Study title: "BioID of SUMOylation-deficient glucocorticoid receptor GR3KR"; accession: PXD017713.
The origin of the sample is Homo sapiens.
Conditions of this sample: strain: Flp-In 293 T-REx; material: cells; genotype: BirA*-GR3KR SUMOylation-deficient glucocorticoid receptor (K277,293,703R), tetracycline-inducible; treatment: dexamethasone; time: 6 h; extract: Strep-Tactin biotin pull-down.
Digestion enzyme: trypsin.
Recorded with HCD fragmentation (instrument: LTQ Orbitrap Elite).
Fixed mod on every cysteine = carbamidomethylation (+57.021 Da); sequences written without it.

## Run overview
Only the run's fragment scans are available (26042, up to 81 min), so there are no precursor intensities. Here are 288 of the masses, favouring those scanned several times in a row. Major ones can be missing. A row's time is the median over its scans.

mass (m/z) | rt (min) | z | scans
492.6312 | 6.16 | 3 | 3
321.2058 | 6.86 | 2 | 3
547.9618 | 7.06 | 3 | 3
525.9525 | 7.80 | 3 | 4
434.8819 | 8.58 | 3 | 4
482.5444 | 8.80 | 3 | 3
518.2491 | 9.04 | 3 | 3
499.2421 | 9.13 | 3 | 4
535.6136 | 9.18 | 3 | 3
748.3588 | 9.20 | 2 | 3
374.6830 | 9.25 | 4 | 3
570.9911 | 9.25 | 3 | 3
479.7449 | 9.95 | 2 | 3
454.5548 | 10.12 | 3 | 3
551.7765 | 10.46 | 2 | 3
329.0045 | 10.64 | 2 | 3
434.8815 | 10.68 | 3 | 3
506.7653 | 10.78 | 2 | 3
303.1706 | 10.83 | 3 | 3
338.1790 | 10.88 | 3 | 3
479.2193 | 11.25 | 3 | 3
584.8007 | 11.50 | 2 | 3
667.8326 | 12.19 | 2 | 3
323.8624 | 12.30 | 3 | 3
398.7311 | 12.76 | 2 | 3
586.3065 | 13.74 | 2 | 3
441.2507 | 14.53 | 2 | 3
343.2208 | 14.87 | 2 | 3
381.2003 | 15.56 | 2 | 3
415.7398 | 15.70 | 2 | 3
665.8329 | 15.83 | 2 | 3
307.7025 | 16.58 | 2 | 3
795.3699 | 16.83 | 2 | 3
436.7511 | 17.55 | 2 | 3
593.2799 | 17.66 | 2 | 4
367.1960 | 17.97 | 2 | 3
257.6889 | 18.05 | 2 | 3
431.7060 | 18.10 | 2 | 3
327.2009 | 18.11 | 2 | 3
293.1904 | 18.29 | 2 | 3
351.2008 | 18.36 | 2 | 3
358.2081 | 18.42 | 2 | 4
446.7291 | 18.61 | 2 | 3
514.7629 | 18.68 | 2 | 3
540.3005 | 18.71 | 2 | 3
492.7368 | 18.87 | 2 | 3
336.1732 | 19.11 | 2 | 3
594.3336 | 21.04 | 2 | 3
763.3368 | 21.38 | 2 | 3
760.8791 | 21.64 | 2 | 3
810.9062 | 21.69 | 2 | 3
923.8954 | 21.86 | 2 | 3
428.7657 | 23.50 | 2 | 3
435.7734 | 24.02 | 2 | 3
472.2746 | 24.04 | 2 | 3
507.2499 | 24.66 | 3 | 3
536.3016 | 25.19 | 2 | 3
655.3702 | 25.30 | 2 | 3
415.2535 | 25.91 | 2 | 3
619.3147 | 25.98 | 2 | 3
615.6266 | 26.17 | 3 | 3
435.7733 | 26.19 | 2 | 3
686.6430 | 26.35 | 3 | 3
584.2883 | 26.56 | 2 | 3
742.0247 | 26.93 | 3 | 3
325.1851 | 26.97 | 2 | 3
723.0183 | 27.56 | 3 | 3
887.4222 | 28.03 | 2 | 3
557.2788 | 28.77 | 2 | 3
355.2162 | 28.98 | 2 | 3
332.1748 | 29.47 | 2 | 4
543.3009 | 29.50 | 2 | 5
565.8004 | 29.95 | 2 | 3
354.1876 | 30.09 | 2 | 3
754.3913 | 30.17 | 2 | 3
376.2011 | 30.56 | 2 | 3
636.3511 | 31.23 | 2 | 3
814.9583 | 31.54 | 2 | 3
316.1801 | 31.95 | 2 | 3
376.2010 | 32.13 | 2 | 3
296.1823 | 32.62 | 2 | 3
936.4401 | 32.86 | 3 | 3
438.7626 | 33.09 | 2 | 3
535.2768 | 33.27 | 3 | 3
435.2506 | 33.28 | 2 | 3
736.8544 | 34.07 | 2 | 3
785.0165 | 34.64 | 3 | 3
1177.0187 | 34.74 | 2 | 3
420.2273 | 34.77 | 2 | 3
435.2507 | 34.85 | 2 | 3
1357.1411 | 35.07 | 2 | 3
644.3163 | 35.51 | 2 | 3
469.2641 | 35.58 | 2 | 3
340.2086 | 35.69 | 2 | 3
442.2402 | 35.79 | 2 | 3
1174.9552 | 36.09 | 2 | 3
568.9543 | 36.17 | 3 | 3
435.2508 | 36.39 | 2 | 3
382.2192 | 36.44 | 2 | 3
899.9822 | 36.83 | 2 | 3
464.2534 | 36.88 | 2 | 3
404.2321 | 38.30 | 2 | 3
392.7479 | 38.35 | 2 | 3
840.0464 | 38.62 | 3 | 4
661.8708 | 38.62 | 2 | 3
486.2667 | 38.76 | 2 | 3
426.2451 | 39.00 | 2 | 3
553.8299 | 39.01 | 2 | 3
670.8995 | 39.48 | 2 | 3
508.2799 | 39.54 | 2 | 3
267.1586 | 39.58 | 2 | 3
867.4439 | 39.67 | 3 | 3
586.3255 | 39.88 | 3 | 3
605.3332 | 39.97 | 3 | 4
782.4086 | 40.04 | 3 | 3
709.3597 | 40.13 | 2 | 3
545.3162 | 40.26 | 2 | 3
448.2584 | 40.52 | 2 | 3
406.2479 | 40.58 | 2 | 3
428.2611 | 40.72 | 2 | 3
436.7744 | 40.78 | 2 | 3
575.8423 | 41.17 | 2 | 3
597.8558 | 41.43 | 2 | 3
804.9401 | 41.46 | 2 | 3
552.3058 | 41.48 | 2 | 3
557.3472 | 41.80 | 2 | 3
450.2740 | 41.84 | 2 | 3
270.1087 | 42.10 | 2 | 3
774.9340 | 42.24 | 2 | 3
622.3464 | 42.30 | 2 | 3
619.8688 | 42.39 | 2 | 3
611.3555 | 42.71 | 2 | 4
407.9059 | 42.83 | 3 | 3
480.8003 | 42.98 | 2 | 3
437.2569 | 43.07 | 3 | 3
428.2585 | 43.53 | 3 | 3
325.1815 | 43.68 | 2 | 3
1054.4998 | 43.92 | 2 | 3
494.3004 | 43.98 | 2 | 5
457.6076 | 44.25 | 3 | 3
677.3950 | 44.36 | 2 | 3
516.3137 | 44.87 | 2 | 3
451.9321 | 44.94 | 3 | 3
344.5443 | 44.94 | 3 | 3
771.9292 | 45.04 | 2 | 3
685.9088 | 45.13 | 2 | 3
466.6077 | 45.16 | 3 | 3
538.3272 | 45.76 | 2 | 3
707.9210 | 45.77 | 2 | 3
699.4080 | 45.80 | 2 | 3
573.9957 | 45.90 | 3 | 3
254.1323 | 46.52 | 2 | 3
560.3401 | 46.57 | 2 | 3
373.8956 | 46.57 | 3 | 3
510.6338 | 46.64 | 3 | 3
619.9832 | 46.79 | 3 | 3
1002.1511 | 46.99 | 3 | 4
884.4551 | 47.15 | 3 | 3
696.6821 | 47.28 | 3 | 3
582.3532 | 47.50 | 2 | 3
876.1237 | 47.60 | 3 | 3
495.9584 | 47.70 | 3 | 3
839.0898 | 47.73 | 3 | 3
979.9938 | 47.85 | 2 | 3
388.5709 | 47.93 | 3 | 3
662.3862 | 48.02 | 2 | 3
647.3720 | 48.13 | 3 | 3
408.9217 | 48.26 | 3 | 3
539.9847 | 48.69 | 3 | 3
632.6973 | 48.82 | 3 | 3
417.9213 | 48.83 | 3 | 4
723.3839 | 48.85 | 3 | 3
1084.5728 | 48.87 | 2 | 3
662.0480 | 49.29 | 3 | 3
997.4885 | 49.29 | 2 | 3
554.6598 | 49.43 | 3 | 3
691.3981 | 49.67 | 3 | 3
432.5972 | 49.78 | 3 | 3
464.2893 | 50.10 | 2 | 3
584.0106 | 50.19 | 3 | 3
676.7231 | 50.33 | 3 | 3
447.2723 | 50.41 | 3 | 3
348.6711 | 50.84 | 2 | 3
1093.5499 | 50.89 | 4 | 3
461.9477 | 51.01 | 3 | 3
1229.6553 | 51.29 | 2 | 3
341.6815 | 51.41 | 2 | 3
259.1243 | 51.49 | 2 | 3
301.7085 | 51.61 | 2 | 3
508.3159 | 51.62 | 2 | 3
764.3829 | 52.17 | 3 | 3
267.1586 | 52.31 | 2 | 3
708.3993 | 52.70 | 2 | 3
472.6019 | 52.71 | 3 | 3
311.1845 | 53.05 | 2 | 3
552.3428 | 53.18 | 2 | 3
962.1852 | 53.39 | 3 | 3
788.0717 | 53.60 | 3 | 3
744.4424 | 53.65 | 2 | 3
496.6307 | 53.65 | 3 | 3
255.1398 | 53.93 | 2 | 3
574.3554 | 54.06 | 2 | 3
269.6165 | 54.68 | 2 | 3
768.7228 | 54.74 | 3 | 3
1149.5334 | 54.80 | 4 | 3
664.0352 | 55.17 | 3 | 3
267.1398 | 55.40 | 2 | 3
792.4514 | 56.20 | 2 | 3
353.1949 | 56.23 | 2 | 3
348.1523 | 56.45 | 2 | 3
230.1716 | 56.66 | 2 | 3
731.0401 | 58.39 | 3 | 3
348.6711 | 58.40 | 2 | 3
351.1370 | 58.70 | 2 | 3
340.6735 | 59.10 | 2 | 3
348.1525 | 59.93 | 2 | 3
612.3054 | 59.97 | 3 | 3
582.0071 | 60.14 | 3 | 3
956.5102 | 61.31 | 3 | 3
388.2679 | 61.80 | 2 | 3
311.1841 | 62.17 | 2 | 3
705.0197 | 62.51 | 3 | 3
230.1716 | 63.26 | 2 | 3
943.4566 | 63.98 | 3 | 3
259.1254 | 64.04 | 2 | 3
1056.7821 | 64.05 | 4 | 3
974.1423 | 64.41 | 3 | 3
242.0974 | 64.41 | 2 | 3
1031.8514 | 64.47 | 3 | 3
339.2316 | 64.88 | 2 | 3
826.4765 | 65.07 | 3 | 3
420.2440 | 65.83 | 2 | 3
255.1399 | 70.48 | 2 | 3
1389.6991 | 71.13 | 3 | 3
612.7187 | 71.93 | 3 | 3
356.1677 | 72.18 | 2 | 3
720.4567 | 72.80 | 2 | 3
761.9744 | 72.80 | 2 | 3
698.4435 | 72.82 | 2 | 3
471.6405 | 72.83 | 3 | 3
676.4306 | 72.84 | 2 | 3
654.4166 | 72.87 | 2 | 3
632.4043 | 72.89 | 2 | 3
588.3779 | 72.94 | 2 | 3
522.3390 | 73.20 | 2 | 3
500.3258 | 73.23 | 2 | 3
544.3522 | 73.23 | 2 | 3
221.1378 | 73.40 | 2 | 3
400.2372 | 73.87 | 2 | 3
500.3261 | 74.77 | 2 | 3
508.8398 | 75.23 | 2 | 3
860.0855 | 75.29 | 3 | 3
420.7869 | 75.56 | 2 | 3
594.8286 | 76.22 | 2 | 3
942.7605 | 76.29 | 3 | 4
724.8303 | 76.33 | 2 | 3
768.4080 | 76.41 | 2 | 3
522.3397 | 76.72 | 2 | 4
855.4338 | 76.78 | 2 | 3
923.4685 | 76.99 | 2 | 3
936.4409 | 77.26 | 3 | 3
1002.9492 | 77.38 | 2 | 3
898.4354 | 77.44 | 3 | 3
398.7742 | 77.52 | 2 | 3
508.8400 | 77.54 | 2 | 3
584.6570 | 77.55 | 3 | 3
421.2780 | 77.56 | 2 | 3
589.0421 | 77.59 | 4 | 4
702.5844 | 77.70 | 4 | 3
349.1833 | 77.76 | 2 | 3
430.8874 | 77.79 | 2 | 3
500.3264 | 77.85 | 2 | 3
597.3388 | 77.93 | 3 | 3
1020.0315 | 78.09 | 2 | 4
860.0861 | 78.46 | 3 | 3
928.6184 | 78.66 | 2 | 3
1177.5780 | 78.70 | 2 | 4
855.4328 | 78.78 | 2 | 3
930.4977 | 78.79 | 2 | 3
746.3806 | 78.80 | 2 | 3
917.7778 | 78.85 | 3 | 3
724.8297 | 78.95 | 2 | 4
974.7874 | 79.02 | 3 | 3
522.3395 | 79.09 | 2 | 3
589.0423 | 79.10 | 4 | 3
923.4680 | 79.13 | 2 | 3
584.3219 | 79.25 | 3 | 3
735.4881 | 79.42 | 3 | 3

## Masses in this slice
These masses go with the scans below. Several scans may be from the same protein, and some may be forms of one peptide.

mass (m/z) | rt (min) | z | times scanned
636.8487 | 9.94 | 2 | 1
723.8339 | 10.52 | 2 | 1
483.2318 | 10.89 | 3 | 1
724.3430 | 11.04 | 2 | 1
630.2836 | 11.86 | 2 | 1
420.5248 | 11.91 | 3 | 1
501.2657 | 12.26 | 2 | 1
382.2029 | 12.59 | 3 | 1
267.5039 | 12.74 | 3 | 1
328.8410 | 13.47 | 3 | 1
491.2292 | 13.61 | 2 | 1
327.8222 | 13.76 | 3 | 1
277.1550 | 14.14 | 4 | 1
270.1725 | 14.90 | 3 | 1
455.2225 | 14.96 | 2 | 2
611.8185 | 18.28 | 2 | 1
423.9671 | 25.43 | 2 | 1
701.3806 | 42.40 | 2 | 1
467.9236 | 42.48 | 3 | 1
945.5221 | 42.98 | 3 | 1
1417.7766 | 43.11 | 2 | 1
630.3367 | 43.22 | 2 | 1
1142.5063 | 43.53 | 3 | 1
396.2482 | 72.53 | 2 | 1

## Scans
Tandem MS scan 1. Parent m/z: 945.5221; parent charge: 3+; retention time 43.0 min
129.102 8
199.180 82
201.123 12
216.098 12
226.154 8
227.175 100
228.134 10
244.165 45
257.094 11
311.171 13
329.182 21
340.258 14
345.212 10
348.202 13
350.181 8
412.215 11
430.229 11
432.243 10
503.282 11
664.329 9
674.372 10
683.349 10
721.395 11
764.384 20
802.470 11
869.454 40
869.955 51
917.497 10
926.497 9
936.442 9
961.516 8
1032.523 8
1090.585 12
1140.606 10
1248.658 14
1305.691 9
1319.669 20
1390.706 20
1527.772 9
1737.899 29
Proposed peptide: ILLSQTTGVAIPLHASSLDDVSLASTPK - 99%
From: Nucleoprotein TPR (TPR, P12270)
Peak identities: 227.175: b2, 199.180: a2, 869.955: y17++ isotope, 244.165: y2, 869.454: y17++, 1737.899: y17, 329.182: internal LSQ, 1390.706: y14, 764.384: y15++, 1319.669: y13, 340.258: b3, 311.171: internal LSQ-H2O, 348.202: internal PLH, 216.098: internal SQ, 201.123: internal LS, 802.470: y8, 430.229: internal LSQT, 503.282: y5, 917.497: y9, 1140.606: y23++, 228.134: internal GVA, 432.243: y4, 345.212: y3, 1527.772: y15, 226.154: y2-H2O, 961.516: y19++, 1032.523: y10, 129.102: y1-H2O

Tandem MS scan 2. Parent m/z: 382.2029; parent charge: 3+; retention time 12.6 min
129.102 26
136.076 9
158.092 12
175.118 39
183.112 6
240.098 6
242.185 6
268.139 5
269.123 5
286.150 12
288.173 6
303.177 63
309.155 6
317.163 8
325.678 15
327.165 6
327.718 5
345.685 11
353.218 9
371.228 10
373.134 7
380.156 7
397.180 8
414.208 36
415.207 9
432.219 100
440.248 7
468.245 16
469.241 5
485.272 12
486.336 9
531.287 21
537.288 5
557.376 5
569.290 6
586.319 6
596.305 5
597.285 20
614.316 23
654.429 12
Proposed peptide: KLENEVEQR - 99%
From: Nucleoprotein TPR (TPR, P12270)
Peak identities: 432.219: y3, 303.177: y2, 175.118: y1, 414.208: y3-H2O, 614.316: b5, 531.287: y4, 597.285: b5-NH3, 468.245: b4-NH3, 286.150: y2-NH3, 485.272: b4, 158.092: y1-NH3, 371.228: b3, 353.218: b3-H2O, 373.134: internal ENE, 586.319: a5, 242.185: b2, 596.305: b5-H2O

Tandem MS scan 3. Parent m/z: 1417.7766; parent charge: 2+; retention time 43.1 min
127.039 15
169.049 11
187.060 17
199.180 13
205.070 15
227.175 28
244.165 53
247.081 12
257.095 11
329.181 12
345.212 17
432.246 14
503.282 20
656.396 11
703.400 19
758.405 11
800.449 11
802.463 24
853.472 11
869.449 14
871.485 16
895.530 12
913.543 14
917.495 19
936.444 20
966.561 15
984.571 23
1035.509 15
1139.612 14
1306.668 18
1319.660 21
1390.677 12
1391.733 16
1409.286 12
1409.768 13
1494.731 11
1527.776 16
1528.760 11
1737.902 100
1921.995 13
The same neutral mass as scan 1, in a different charge state and at about the same time. The peaks in common include that scan's y4, y5, y8, y9, y13, y15, y17 and y17++.
Proposed peptide: ILLSQTTGVAIPLHASSLDDVSLASTPK - 99%
From: Nucleoprotein TPR (TPR, P12270)
Peak identities: 1737.902: y17, 244.165: y2, 227.175: b2, 802.463: y8, 984.571: b10, 1319.660: y13, 503.282: y5, 703.400: y7, 917.495: y9, 345.212: y3, 1527.776: y15, 966.561: b10-H2O, 913.543: b9, 432.246: y4, 869.449: y17++, 199.180: a2, 1921.995: y19, 1409.286: p-NH3++, 895.530: b9-H2O, 329.181: internal LSQ, 656.396: b6

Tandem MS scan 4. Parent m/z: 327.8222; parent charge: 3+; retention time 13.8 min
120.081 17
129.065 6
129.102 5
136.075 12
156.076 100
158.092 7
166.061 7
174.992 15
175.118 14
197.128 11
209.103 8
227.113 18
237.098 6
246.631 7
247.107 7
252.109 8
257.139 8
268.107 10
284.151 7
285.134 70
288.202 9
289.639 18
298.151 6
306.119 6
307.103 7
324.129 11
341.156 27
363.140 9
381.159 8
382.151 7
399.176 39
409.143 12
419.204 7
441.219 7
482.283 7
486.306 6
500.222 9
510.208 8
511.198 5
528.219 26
Proposed peptide: FHNELNAH - 99%
From: Nucleoprotein TPR (TPR, P12270)
Peak identities: 156.076: y1, 285.134: b2, 399.176: b3, 341.156: y3, 528.219: b4, 227.113: y2, 120.081: imm F, 324.129: y3-NH3, 500.222: a4, 510.208: b4-H2O, 252.109: internal HN, 257.139: a2, 209.103: y2-H2O, 382.151: b3-NH3, 511.198: b4-NH3

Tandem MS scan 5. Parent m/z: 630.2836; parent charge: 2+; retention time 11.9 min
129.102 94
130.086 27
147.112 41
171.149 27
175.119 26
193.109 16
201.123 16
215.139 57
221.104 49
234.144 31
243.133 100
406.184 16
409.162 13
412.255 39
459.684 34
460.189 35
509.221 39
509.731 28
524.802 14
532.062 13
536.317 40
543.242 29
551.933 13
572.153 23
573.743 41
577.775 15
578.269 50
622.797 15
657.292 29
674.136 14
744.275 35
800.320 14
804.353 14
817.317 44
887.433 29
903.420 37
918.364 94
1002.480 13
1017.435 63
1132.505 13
Proposed peptide: IEVTCNHCAR - 99%
From: Zinc finger protein 687 (ZNF687, Q8N1G0)
Peak identities: 243.133: b2, 918.364: y7, 1017.435: y8, 215.139: a2, 817.317: y6, 573.743: y9++, 509.221: y8++, 460.189: y7++ isotope, 459.684: y7++, 657.292: y5, 543.242: y4, 175.119: y1, 406.184: y3, 201.123: internal VT, 409.162: y6++

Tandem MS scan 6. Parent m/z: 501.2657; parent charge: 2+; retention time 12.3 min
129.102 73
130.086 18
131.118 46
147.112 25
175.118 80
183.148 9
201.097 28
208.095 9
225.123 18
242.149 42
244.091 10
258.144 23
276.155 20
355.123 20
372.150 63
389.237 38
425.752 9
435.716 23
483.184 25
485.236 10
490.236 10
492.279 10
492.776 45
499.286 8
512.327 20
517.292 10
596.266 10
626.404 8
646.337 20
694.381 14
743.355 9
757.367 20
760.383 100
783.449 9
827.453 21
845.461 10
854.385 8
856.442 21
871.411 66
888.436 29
Proposed peptide: IQNEQLEK - 99%
From: Nucleoprotein TPR (TPR, P12270)
Peak identities: 760.383: y6, 129.102: y1-H2O, 871.411: y7-NH3, 372.150: internal QNE, 242.149: b2, 389.237: y3, 888.436: y7, 147.112: y1, 435.716: y7-H2O++, 258.144: y2-H2O, 646.337: y5, 276.155: y2, 130.086: y1-NH3, 225.123: b2-NH3, 244.091: internal NE, 596.266: b5-NH3, 517.292: y4, 485.236: b4, 743.355: y6-NH3, 499.286: y4-H2O

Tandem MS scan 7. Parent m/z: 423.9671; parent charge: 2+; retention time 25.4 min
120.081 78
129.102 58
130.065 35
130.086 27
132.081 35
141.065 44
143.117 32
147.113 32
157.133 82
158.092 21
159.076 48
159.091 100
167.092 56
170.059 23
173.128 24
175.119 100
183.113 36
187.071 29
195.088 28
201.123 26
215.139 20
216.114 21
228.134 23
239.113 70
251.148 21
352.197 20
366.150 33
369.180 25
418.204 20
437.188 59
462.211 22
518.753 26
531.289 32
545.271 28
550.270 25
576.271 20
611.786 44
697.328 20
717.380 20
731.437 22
Proposed peptide: unknown

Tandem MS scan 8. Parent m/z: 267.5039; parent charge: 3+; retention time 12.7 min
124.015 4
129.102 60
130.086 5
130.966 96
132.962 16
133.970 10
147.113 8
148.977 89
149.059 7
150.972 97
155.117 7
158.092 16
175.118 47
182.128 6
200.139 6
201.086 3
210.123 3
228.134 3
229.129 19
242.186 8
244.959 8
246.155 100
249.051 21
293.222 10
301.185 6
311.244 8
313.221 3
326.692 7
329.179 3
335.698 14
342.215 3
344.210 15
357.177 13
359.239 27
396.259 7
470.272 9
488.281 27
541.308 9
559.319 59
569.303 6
Proposed peptide: LKAEIAR - 99%
From: Nucleoprotein TPR (TPR, P12270) (or a close relative)
Peak identities: 246.155: y2, 559.319: y5, 175.118: y1, 359.239: y3, 488.281: y4, 229.129: y2-NH3, 158.092: y1-NH3, 344.210: y6++, 335.698: y6-NH3++, 470.272: y4-H2O, 541.308: y5-H2O, 242.186: b2, 200.139: internal KA, 201.086: internal AE, 313.221: b3, 329.179: internal KAE, 342.215: y3-NH3

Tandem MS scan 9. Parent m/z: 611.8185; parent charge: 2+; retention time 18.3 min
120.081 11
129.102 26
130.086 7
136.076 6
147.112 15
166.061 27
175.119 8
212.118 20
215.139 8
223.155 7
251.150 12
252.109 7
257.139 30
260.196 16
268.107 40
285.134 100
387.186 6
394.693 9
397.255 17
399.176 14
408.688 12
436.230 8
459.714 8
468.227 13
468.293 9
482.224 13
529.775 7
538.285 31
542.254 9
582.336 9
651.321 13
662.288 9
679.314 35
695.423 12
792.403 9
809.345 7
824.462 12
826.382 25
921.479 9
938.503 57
Compared with scan 4, the neutral mass is about 241.18 Da heavier. Shared peaks include scan 4's b2 and b3. Moved by the same mass: scan 4's y1 to 397.255 (y3 here), y2 to 468.293 (y4 here), y3 to 582.336 (y5 here).
Proposed peptide: FHNELNAHIK - 99%
From: Nucleoprotein TPR (TPR, P12270)
Peak identities: 285.134: b2, 938.503: y8, 538.285: y9++, 257.139: a2, 129.102: y1-H2O, 826.382: b7, 397.255: y3, 260.196: y2, 147.112: y1, 399.176: b3, 482.224: b8++, 695.423: y6, 251.150: internal HI, 824.462: y7, 120.081: imm F, 921.479: y8-NH3, 468.293: y4, 582.336: y5, 436.230: internal LNAH, 252.109: internal HN, 130.086: y1-NH3, 223.155: internal HI-CO, 529.775: y9-NH3++

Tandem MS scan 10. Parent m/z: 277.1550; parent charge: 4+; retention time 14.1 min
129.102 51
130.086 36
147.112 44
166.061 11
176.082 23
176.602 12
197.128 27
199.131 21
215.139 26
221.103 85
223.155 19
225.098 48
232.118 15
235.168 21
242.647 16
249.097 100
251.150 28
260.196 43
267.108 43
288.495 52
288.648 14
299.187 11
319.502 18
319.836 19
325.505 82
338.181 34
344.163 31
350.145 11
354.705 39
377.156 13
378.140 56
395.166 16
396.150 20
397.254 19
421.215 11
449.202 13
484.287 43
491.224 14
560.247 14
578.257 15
Proposed peptide: LEHEISHLK - 95%
From: Nucleoprotein TPR (TPR, P12270)
Peak identities: 378.140: internal EHE-H2O, 288.495: y7+++, 129.102: y1-H2O, 147.112: y1, 484.287: y4, 260.196: y2, 354.705: y6-H2O++, 130.086: y1-NH3, 338.181: internal ISH, 215.139: a2, 199.131: y3++, 396.150: internal EHE, 397.254: y3, 242.647: y4++, 491.224: b4-H2O, 299.187: y5++

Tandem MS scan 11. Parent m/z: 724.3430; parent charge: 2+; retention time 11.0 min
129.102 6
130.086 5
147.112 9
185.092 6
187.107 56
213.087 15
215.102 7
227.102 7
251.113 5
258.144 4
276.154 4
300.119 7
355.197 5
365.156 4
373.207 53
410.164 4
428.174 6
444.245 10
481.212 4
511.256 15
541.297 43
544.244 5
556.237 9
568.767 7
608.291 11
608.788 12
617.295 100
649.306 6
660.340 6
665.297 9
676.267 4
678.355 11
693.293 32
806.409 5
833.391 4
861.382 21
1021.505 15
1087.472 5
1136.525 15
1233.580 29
Proposed peptide: DVPDSQQHPAPEK - 99%
From: Bromodomain-containing protein 4 (BRD4, O60885)
Peak identities: 617.295: y11++, 187.107: a2, 373.207: y3, 541.297: y5, 693.293: internal PDSQQH, 1233.580: y11, 1136.525: y10, 1021.505: y9, 511.256: y9++, 213.087: internal PD, 608.788: y11-NH3++, 678.355: y6, 608.291: y11-H2O++, 444.245: y4, 147.112: y1, 556.237: internal PDSQQ, 300.119: internal PDS, 227.102: internal PE, 568.767: y10++, 215.102: b2, 660.340: y6-H2O, 185.092: internal PD-CO, 428.174: internal PDSQ, 129.102: y1-H2O, 130.086: y1-NH3, 806.409: y7, 355.197: y3-H2O, 276.154: y2, 481.212: internal SQQH, 258.144: y2-H2O

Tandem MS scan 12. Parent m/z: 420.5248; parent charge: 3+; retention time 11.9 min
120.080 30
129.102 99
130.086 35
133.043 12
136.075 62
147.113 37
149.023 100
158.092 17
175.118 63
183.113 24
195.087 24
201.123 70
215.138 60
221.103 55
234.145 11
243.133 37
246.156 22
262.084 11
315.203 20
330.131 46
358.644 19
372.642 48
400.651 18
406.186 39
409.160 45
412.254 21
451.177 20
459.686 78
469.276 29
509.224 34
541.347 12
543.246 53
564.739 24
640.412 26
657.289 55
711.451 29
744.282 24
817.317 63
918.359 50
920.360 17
Same neutral mass as scan 5, in a different charge state and at about the same time. The peaks in common include that scan's y3, y4, y5, y6, y6++, y7, y7++ and y8++.
Proposed peptide: IEVTCNHCAR - 99%
From: Zinc finger protein 687 (ZNF687, Q8N1G0)
Peak identities: 459.686: y7++, 201.123: internal VT, 175.118: y1, 817.317: y6, 215.138: a2, 657.289: y5, 543.246: y4, 918.359: y7, 409.160: y6++, 406.186: y3, 243.133: b2, 509.224: y8++, 564.739: y9-H2O++, 195.087: y3-NH3++, 183.113: internal VT-H2O, 246.156: y2, 451.177: y7-NH3++, 400.651: y6-NH3++, 158.092: y1-NH3, 133.043: imm C(cam), 262.084: internal TC

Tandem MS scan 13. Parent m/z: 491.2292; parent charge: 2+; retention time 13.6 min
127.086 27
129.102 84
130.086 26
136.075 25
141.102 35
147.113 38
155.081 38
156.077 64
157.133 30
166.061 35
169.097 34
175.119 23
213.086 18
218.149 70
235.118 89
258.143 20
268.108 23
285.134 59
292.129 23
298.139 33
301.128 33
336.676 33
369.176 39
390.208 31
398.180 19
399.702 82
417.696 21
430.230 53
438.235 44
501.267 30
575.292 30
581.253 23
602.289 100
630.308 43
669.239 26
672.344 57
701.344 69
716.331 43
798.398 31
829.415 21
Against scan 9, the neutral mass is about 241.18 Da lighter. Recurring here: that scan's b2. Shifted by that mass, divided by the ion's charge: scan 9's y3 to 156.077 (y1 here), y9++ to 417.696 (y7++ here).
Proposed peptide: FHNELNAH - 60%; none of these - 40%
From: Nucleoprotein TPR (TPR, P12270), if the peptide is right
Peak identities: 156.077: y1, 285.134: b2, 369.176: b6-H2O++, 417.696: y7++

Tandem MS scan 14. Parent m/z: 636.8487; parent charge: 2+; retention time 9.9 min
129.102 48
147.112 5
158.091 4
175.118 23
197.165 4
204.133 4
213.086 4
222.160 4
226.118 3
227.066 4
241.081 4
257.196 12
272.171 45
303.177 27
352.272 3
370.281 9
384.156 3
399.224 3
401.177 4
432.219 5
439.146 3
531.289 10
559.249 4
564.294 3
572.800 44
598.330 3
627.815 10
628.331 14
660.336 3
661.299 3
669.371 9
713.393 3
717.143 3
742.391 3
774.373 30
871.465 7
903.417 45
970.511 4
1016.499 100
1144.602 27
Compared with scan 2, this peptide measures about 128.10 Da heavier. Recurring here: that scan's y1, y2, y3 and y4. Shifted by that mass: that scan's b2 to 370.281 (b3 here).
Proposed peptide: KKLENEVEQR - 99%
From: Nucleoprotein TPR (TPR, P12270)
Peak identities: 1016.499: y8, 903.417: y7, 572.800: y9++, 774.373: y6, 303.177: y2, 1144.602: y9, 175.118: y1, 628.331: p-NH3++, 257.196: b2, 531.289: y4, 370.281: b3, 432.219: y3, 158.091: y1-NH3, 970.511: b8, 352.272: b3-H2O, 660.336: y5, 564.294: y9-NH3++

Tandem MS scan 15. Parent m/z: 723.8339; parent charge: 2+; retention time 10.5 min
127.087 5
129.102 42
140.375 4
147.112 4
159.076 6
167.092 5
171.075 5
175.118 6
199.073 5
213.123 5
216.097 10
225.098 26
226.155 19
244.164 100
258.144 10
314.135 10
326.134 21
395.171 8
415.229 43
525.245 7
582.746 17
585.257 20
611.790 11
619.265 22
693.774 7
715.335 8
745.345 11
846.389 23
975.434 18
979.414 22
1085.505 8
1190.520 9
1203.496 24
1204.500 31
Proposed peptide: HSHGEAPSVDADPK - 90%
From: Zinc finger protein 217 (ZNF217, O75362)
Peak identities: 244.164: y2, 129.102: y1-H2O, 1204.500: b12 isotope, 225.098: b2, 1203.496: b12, 226.155: y2-H2O, 611.790: y12++, 1085.505: y11, 147.112: y1

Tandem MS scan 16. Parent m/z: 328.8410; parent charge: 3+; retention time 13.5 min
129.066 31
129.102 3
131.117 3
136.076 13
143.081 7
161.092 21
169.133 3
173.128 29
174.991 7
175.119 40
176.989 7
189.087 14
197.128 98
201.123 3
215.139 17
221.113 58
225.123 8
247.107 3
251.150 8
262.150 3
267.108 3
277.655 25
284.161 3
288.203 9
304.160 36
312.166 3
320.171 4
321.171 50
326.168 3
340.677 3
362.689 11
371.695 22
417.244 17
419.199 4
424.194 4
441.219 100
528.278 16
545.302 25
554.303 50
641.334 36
Proposed peptide: EITSLHER - 99%
From: Nucleoprotein TPR (TPR, P12270)
Peak identities: 441.219: y3, 221.113: y3++, 321.171: y5++, 554.303: y4, 175.119: y1, 304.160: y2, 641.334: y5, 173.128: internal SL-CO, 277.655: y4++, 371.695: y6++, 161.092: internal TS-CO, 215.139: a2, 189.087: internal TS, 362.689: y6-H2O++, 225.123: b2-H2O, 251.150: internal LH, 424.194: y3-NH3, 312.166: y5-H2O++, 267.108: internal HE, 326.168: b3-H2O, 201.123: internal SL

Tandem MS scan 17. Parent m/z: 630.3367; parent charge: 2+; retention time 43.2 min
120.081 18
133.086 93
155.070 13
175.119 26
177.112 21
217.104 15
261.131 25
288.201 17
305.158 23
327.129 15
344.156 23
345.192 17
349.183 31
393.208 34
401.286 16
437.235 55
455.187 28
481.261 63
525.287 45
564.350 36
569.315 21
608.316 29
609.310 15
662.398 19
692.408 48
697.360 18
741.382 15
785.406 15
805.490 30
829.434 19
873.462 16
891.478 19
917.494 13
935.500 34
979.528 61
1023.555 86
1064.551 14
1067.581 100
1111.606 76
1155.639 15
Proposed peptide: [-17.0265]-QTNQLQYLLR - 90%
From: Bromodomain-containing protein 4 (BRD4, O60885)
Peak identities: 692.408: y5, 564.350: y4, 805.490: y6, 455.187: b4, 175.119: y1, 288.201: y2, 401.286: y3, 327.129: b3

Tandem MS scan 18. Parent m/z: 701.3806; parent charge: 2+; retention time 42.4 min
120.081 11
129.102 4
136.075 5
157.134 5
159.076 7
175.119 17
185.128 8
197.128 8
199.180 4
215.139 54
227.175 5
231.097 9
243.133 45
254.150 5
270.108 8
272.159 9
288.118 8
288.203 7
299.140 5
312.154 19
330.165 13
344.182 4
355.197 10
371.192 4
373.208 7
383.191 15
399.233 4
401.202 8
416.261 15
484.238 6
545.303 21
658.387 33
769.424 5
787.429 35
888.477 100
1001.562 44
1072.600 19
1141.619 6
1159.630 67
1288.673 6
Proposed peptide: LESALTELEQLR - 99%
From: Nucleoprotein TPR (TPR, P12270)
Peak identities: 888.477: y7, 1159.630: y10, 215.139: a2, 243.133: b2, 1001.562: y8, 787.429: y6, 658.387: y5, 545.303: y4, 1072.600: y9, 312.154: b3-H2O, 175.119: y1, 383.191: b4-H2O, 416.261: y3, 330.165: b3, 272.159: internal SAL, 231.097: internal TE, 185.128: internal AL, 401.202: b4, 288.118: internal ESA, 270.108: internal ESA-H2O, 159.076: internal SA, 373.208: a4, 288.203: y2, 1288.673: y11, 1141.619: y10-H2O, 769.424: y6-H2O, 157.134: internal AL-CO, 254.150: internal SAL-H2O, 399.233: y3-NH3, 371.192: internal LEQ, 344.182: internal LTE

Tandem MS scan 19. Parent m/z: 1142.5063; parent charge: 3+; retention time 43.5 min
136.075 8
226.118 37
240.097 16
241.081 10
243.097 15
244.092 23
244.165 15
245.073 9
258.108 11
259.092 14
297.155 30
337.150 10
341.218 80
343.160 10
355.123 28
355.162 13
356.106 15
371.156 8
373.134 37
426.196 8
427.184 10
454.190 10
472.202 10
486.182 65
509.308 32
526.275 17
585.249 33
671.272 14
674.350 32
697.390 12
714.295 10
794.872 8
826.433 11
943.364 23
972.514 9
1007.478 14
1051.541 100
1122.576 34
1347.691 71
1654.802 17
Proposed peptide: [+42.0106]-AEQDVENDLLDYDEEEEPQAPQESTPAPPK - 90%
From: ATP-dependent RNA helicase DDX39A (DDX39A, O00148)
Peak identities: 1051.541: y10, 341.218: y3, 1347.691: y13, 486.182: b4, 373.134: internal EQD, 226.118: internal PQ, 1122.576: y11, 585.249: b5, 509.308: y5, 674.350: y13++, 297.155: internal PQA, 355.123: internal EQD-H2O, 244.092: internal QD, 943.364: b8, 526.275: y10++, 240.097: internal EQ-H2O, 243.097: b2, 244.165: y2, 259.092: internal EE, 355.162: internal EPQ, 697.390: y7, 826.433: y8, 258.108: internal EQ, 337.150: internal EPQ-H2O, 472.202: internal EQDV, 343.160: a3, 241.081: internal EE-H2O, 714.295: b6, 794.872: y15-NH3++, 426.196: internal EPQA, 371.156: b3, 136.075: imm Y

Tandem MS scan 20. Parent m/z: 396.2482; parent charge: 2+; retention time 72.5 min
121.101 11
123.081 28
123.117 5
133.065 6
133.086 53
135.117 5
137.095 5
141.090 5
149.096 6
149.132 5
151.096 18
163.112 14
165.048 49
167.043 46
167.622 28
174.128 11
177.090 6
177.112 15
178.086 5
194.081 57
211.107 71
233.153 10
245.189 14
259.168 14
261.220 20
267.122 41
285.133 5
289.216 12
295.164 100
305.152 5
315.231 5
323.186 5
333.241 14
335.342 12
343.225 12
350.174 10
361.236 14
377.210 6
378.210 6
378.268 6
Proposed peptide: none found

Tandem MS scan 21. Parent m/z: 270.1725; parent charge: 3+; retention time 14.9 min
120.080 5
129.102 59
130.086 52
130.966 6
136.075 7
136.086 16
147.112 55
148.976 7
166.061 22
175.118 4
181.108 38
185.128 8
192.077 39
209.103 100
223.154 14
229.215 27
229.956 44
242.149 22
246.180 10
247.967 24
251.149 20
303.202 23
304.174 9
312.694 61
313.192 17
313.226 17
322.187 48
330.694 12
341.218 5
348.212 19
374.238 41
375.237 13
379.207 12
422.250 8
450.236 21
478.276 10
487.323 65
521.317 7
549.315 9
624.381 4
Proposed peptide: IAHLAGVK - 99%
From: Nucleoprotein TPR (TPR, P12270)
Peak identities: 209.103: internal AH, 487.323: y5, 312.694: y6++, 129.102: y1-H2O, 147.112: y1, 130.086: y1-NH3, 322.187: b3, 374.238: y4, 181.108: internal AH-CO, 303.202: y3, 242.149: internal LAG, 251.149: internal HL, 348.212: y7++, 223.154: internal HL-CO, 379.207: internal HLAG, 246.180: y2, 304.174: b3-H2O, 185.128: b2, 341.218: internal LAGV, 624.381: y6

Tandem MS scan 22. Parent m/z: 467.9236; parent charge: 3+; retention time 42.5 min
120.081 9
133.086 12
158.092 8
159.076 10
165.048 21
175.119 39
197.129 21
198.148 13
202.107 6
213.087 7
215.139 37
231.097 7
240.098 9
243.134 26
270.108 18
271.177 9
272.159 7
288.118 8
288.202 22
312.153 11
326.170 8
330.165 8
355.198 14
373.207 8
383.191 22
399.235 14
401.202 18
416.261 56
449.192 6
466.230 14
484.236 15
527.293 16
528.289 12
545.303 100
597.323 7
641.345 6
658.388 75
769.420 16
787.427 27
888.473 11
The same neutral mass as scan 18, in a different charge state and at about the same time. The peaks in common include that scan's b4, y1, y2, y3, y4, y5, y6 and y7.
Proposed peptide: LESALTELEQLR - 99%
From: Nucleoprotein TPR (TPR, P12270)
Peak identities: 545.303: y4, 658.388: y5, 416.261: y3, 175.119: y1, 215.139: a2, 787.427: y6, 243.134: b2, 383.191: b4-H2O, 288.202: y2, 401.202: b4, 270.108: internal ESA-H2O, 527.293: y4-H2O, 769.420: y6-H2O, 399.235: y3-NH3, 528.289: y9-NH3++, 312.153: b3-H2O, 888.473: y7, 159.076: internal SA, 271.177: y2-NH3, 158.092: y1-NH3, 330.165: b3, 288.118: internal ESA, 373.207: a4, 213.087: internal TE-H2O, 272.159: internal SAL, 231.097: internal TE, 597.323: b6-H2O

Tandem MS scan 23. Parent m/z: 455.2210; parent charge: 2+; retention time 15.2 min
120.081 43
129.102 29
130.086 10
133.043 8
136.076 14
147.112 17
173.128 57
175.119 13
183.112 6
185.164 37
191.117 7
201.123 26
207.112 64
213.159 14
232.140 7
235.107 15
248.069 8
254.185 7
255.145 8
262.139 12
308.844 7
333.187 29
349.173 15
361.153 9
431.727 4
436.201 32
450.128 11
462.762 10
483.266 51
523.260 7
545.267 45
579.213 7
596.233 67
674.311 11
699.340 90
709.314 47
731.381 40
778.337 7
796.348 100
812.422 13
Proposed peptide: ISICSSDK - 99%
From: Histone deacetylase 1 (HDAC1, Q13547)
Peak identities: 796.348: y7, 596.233: y5, 173.128: a2, 709.314: y6, 436.201: y4, 129.102: y1-H2O, 201.123: b2, 147.112: y1, 349.173: y3, 262.139: y2, 450.128: internal CSSD, 130.086: y1-NH3, 361.153: internal SIC, 133.043: imm C(cam), 248.069: internal CS, 778.337: y7-H2O, 183.112: b2-H2O

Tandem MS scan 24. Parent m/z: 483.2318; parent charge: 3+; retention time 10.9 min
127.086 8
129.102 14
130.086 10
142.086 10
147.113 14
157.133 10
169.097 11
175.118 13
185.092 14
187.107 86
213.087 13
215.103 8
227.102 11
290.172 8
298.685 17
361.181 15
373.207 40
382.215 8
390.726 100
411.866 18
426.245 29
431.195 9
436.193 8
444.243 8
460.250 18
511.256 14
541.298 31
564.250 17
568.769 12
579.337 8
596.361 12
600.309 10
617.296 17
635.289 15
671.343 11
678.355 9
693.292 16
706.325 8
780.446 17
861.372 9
Same neutral mass as scan 11, at another charge and at about the same time. Shared peaks include that scan's y1, y3, y4, y5, y6, y9++, y10++ and y11++.
Proposed peptide: DVPDSQQHPAPEK - 99%
From: Bromodomain-containing protein 4 (BRD4, O60885)
Peak identities: 187.107: y3++, 373.207: y3, 541.298: y5, 411.866: y11+++, 617.296: y11++, 693.292: internal PDSQQH, 147.113: y1, 129.102: y1-H2O, 511.256: y9++, 568.769: y10++, 130.086: y1-NH3, 678.355: y6, 215.103: b2, 444.243: y4

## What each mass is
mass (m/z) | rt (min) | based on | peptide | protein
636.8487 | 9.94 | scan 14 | KKLENEVEQR | TPR
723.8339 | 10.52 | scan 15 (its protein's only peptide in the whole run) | HSHGEAPSVDADPK | ZNF217 (rests on one peptide)
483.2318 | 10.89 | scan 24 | DVPDSQQHPAPEK | BRD4
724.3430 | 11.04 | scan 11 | DVPDSQQHPAPEK | BRD4
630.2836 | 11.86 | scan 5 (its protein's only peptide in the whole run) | IEVTCNHCAR | ZNF687 (rests on one peptide)
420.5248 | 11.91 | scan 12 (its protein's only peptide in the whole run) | IEVTCNHCAR | ZNF687 (rests on one peptide)
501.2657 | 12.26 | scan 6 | IQNEQLEK | TPR
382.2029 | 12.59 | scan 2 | KLENEVEQR | TPR
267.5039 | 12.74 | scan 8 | LKAEIAR | TPR (or a close relative)
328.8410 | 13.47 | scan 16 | EITSLHER | TPR
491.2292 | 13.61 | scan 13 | FHNELNAH (uncertain) | TPR, if the peptide is right
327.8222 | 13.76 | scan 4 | FHNELNAH | TPR
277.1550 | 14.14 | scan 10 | LEHEISHLK | TPR
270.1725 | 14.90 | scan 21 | IAHLAGVK | TPR
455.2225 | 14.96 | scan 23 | ISICSSDK | HDAC1
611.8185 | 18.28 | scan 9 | FHNELNAHIK | TPR
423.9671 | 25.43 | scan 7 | unknown | -
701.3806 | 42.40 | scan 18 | LESALTELEQLR | TPR
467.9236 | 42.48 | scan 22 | LESALTELEQLR | TPR
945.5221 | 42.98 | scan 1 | ILLSQTTGVAIPLHASSLDDVSLASTPK | TPR
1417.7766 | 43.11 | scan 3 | ILLSQTTGVAIPLHASSLDDVSLASTPK | TPR
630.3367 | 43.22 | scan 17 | [-17.0265]-QTNQLQYLLR | BRD4
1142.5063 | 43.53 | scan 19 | [+42.0106]-AEQDVENDLLDYDEEEEPQAPQESTPAPPK | DDX39A
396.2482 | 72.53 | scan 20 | unknown | -

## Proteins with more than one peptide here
- Scans 1, 2, 3, 4, 6, 8, 9, 10, 14, 16, 18, 21 and 22: 11 peptides of Nucleoprotein TPR (TPR, P12270). These scans cover residues 275-284, 583-594, 616-643, 692-699, 738-745, 844-862, 1378-1384 and 1564-1571 of its 2363 residues. 1 of the peptides could also come from a close relative. Scan 13 may belong here too.
- Scans 11, 17 and 24: 2 peptides of Bromodomain-containing protein 4 (BRD4, O60885). These scans cover residues 59-68 and 334-346 of its 1362 residues.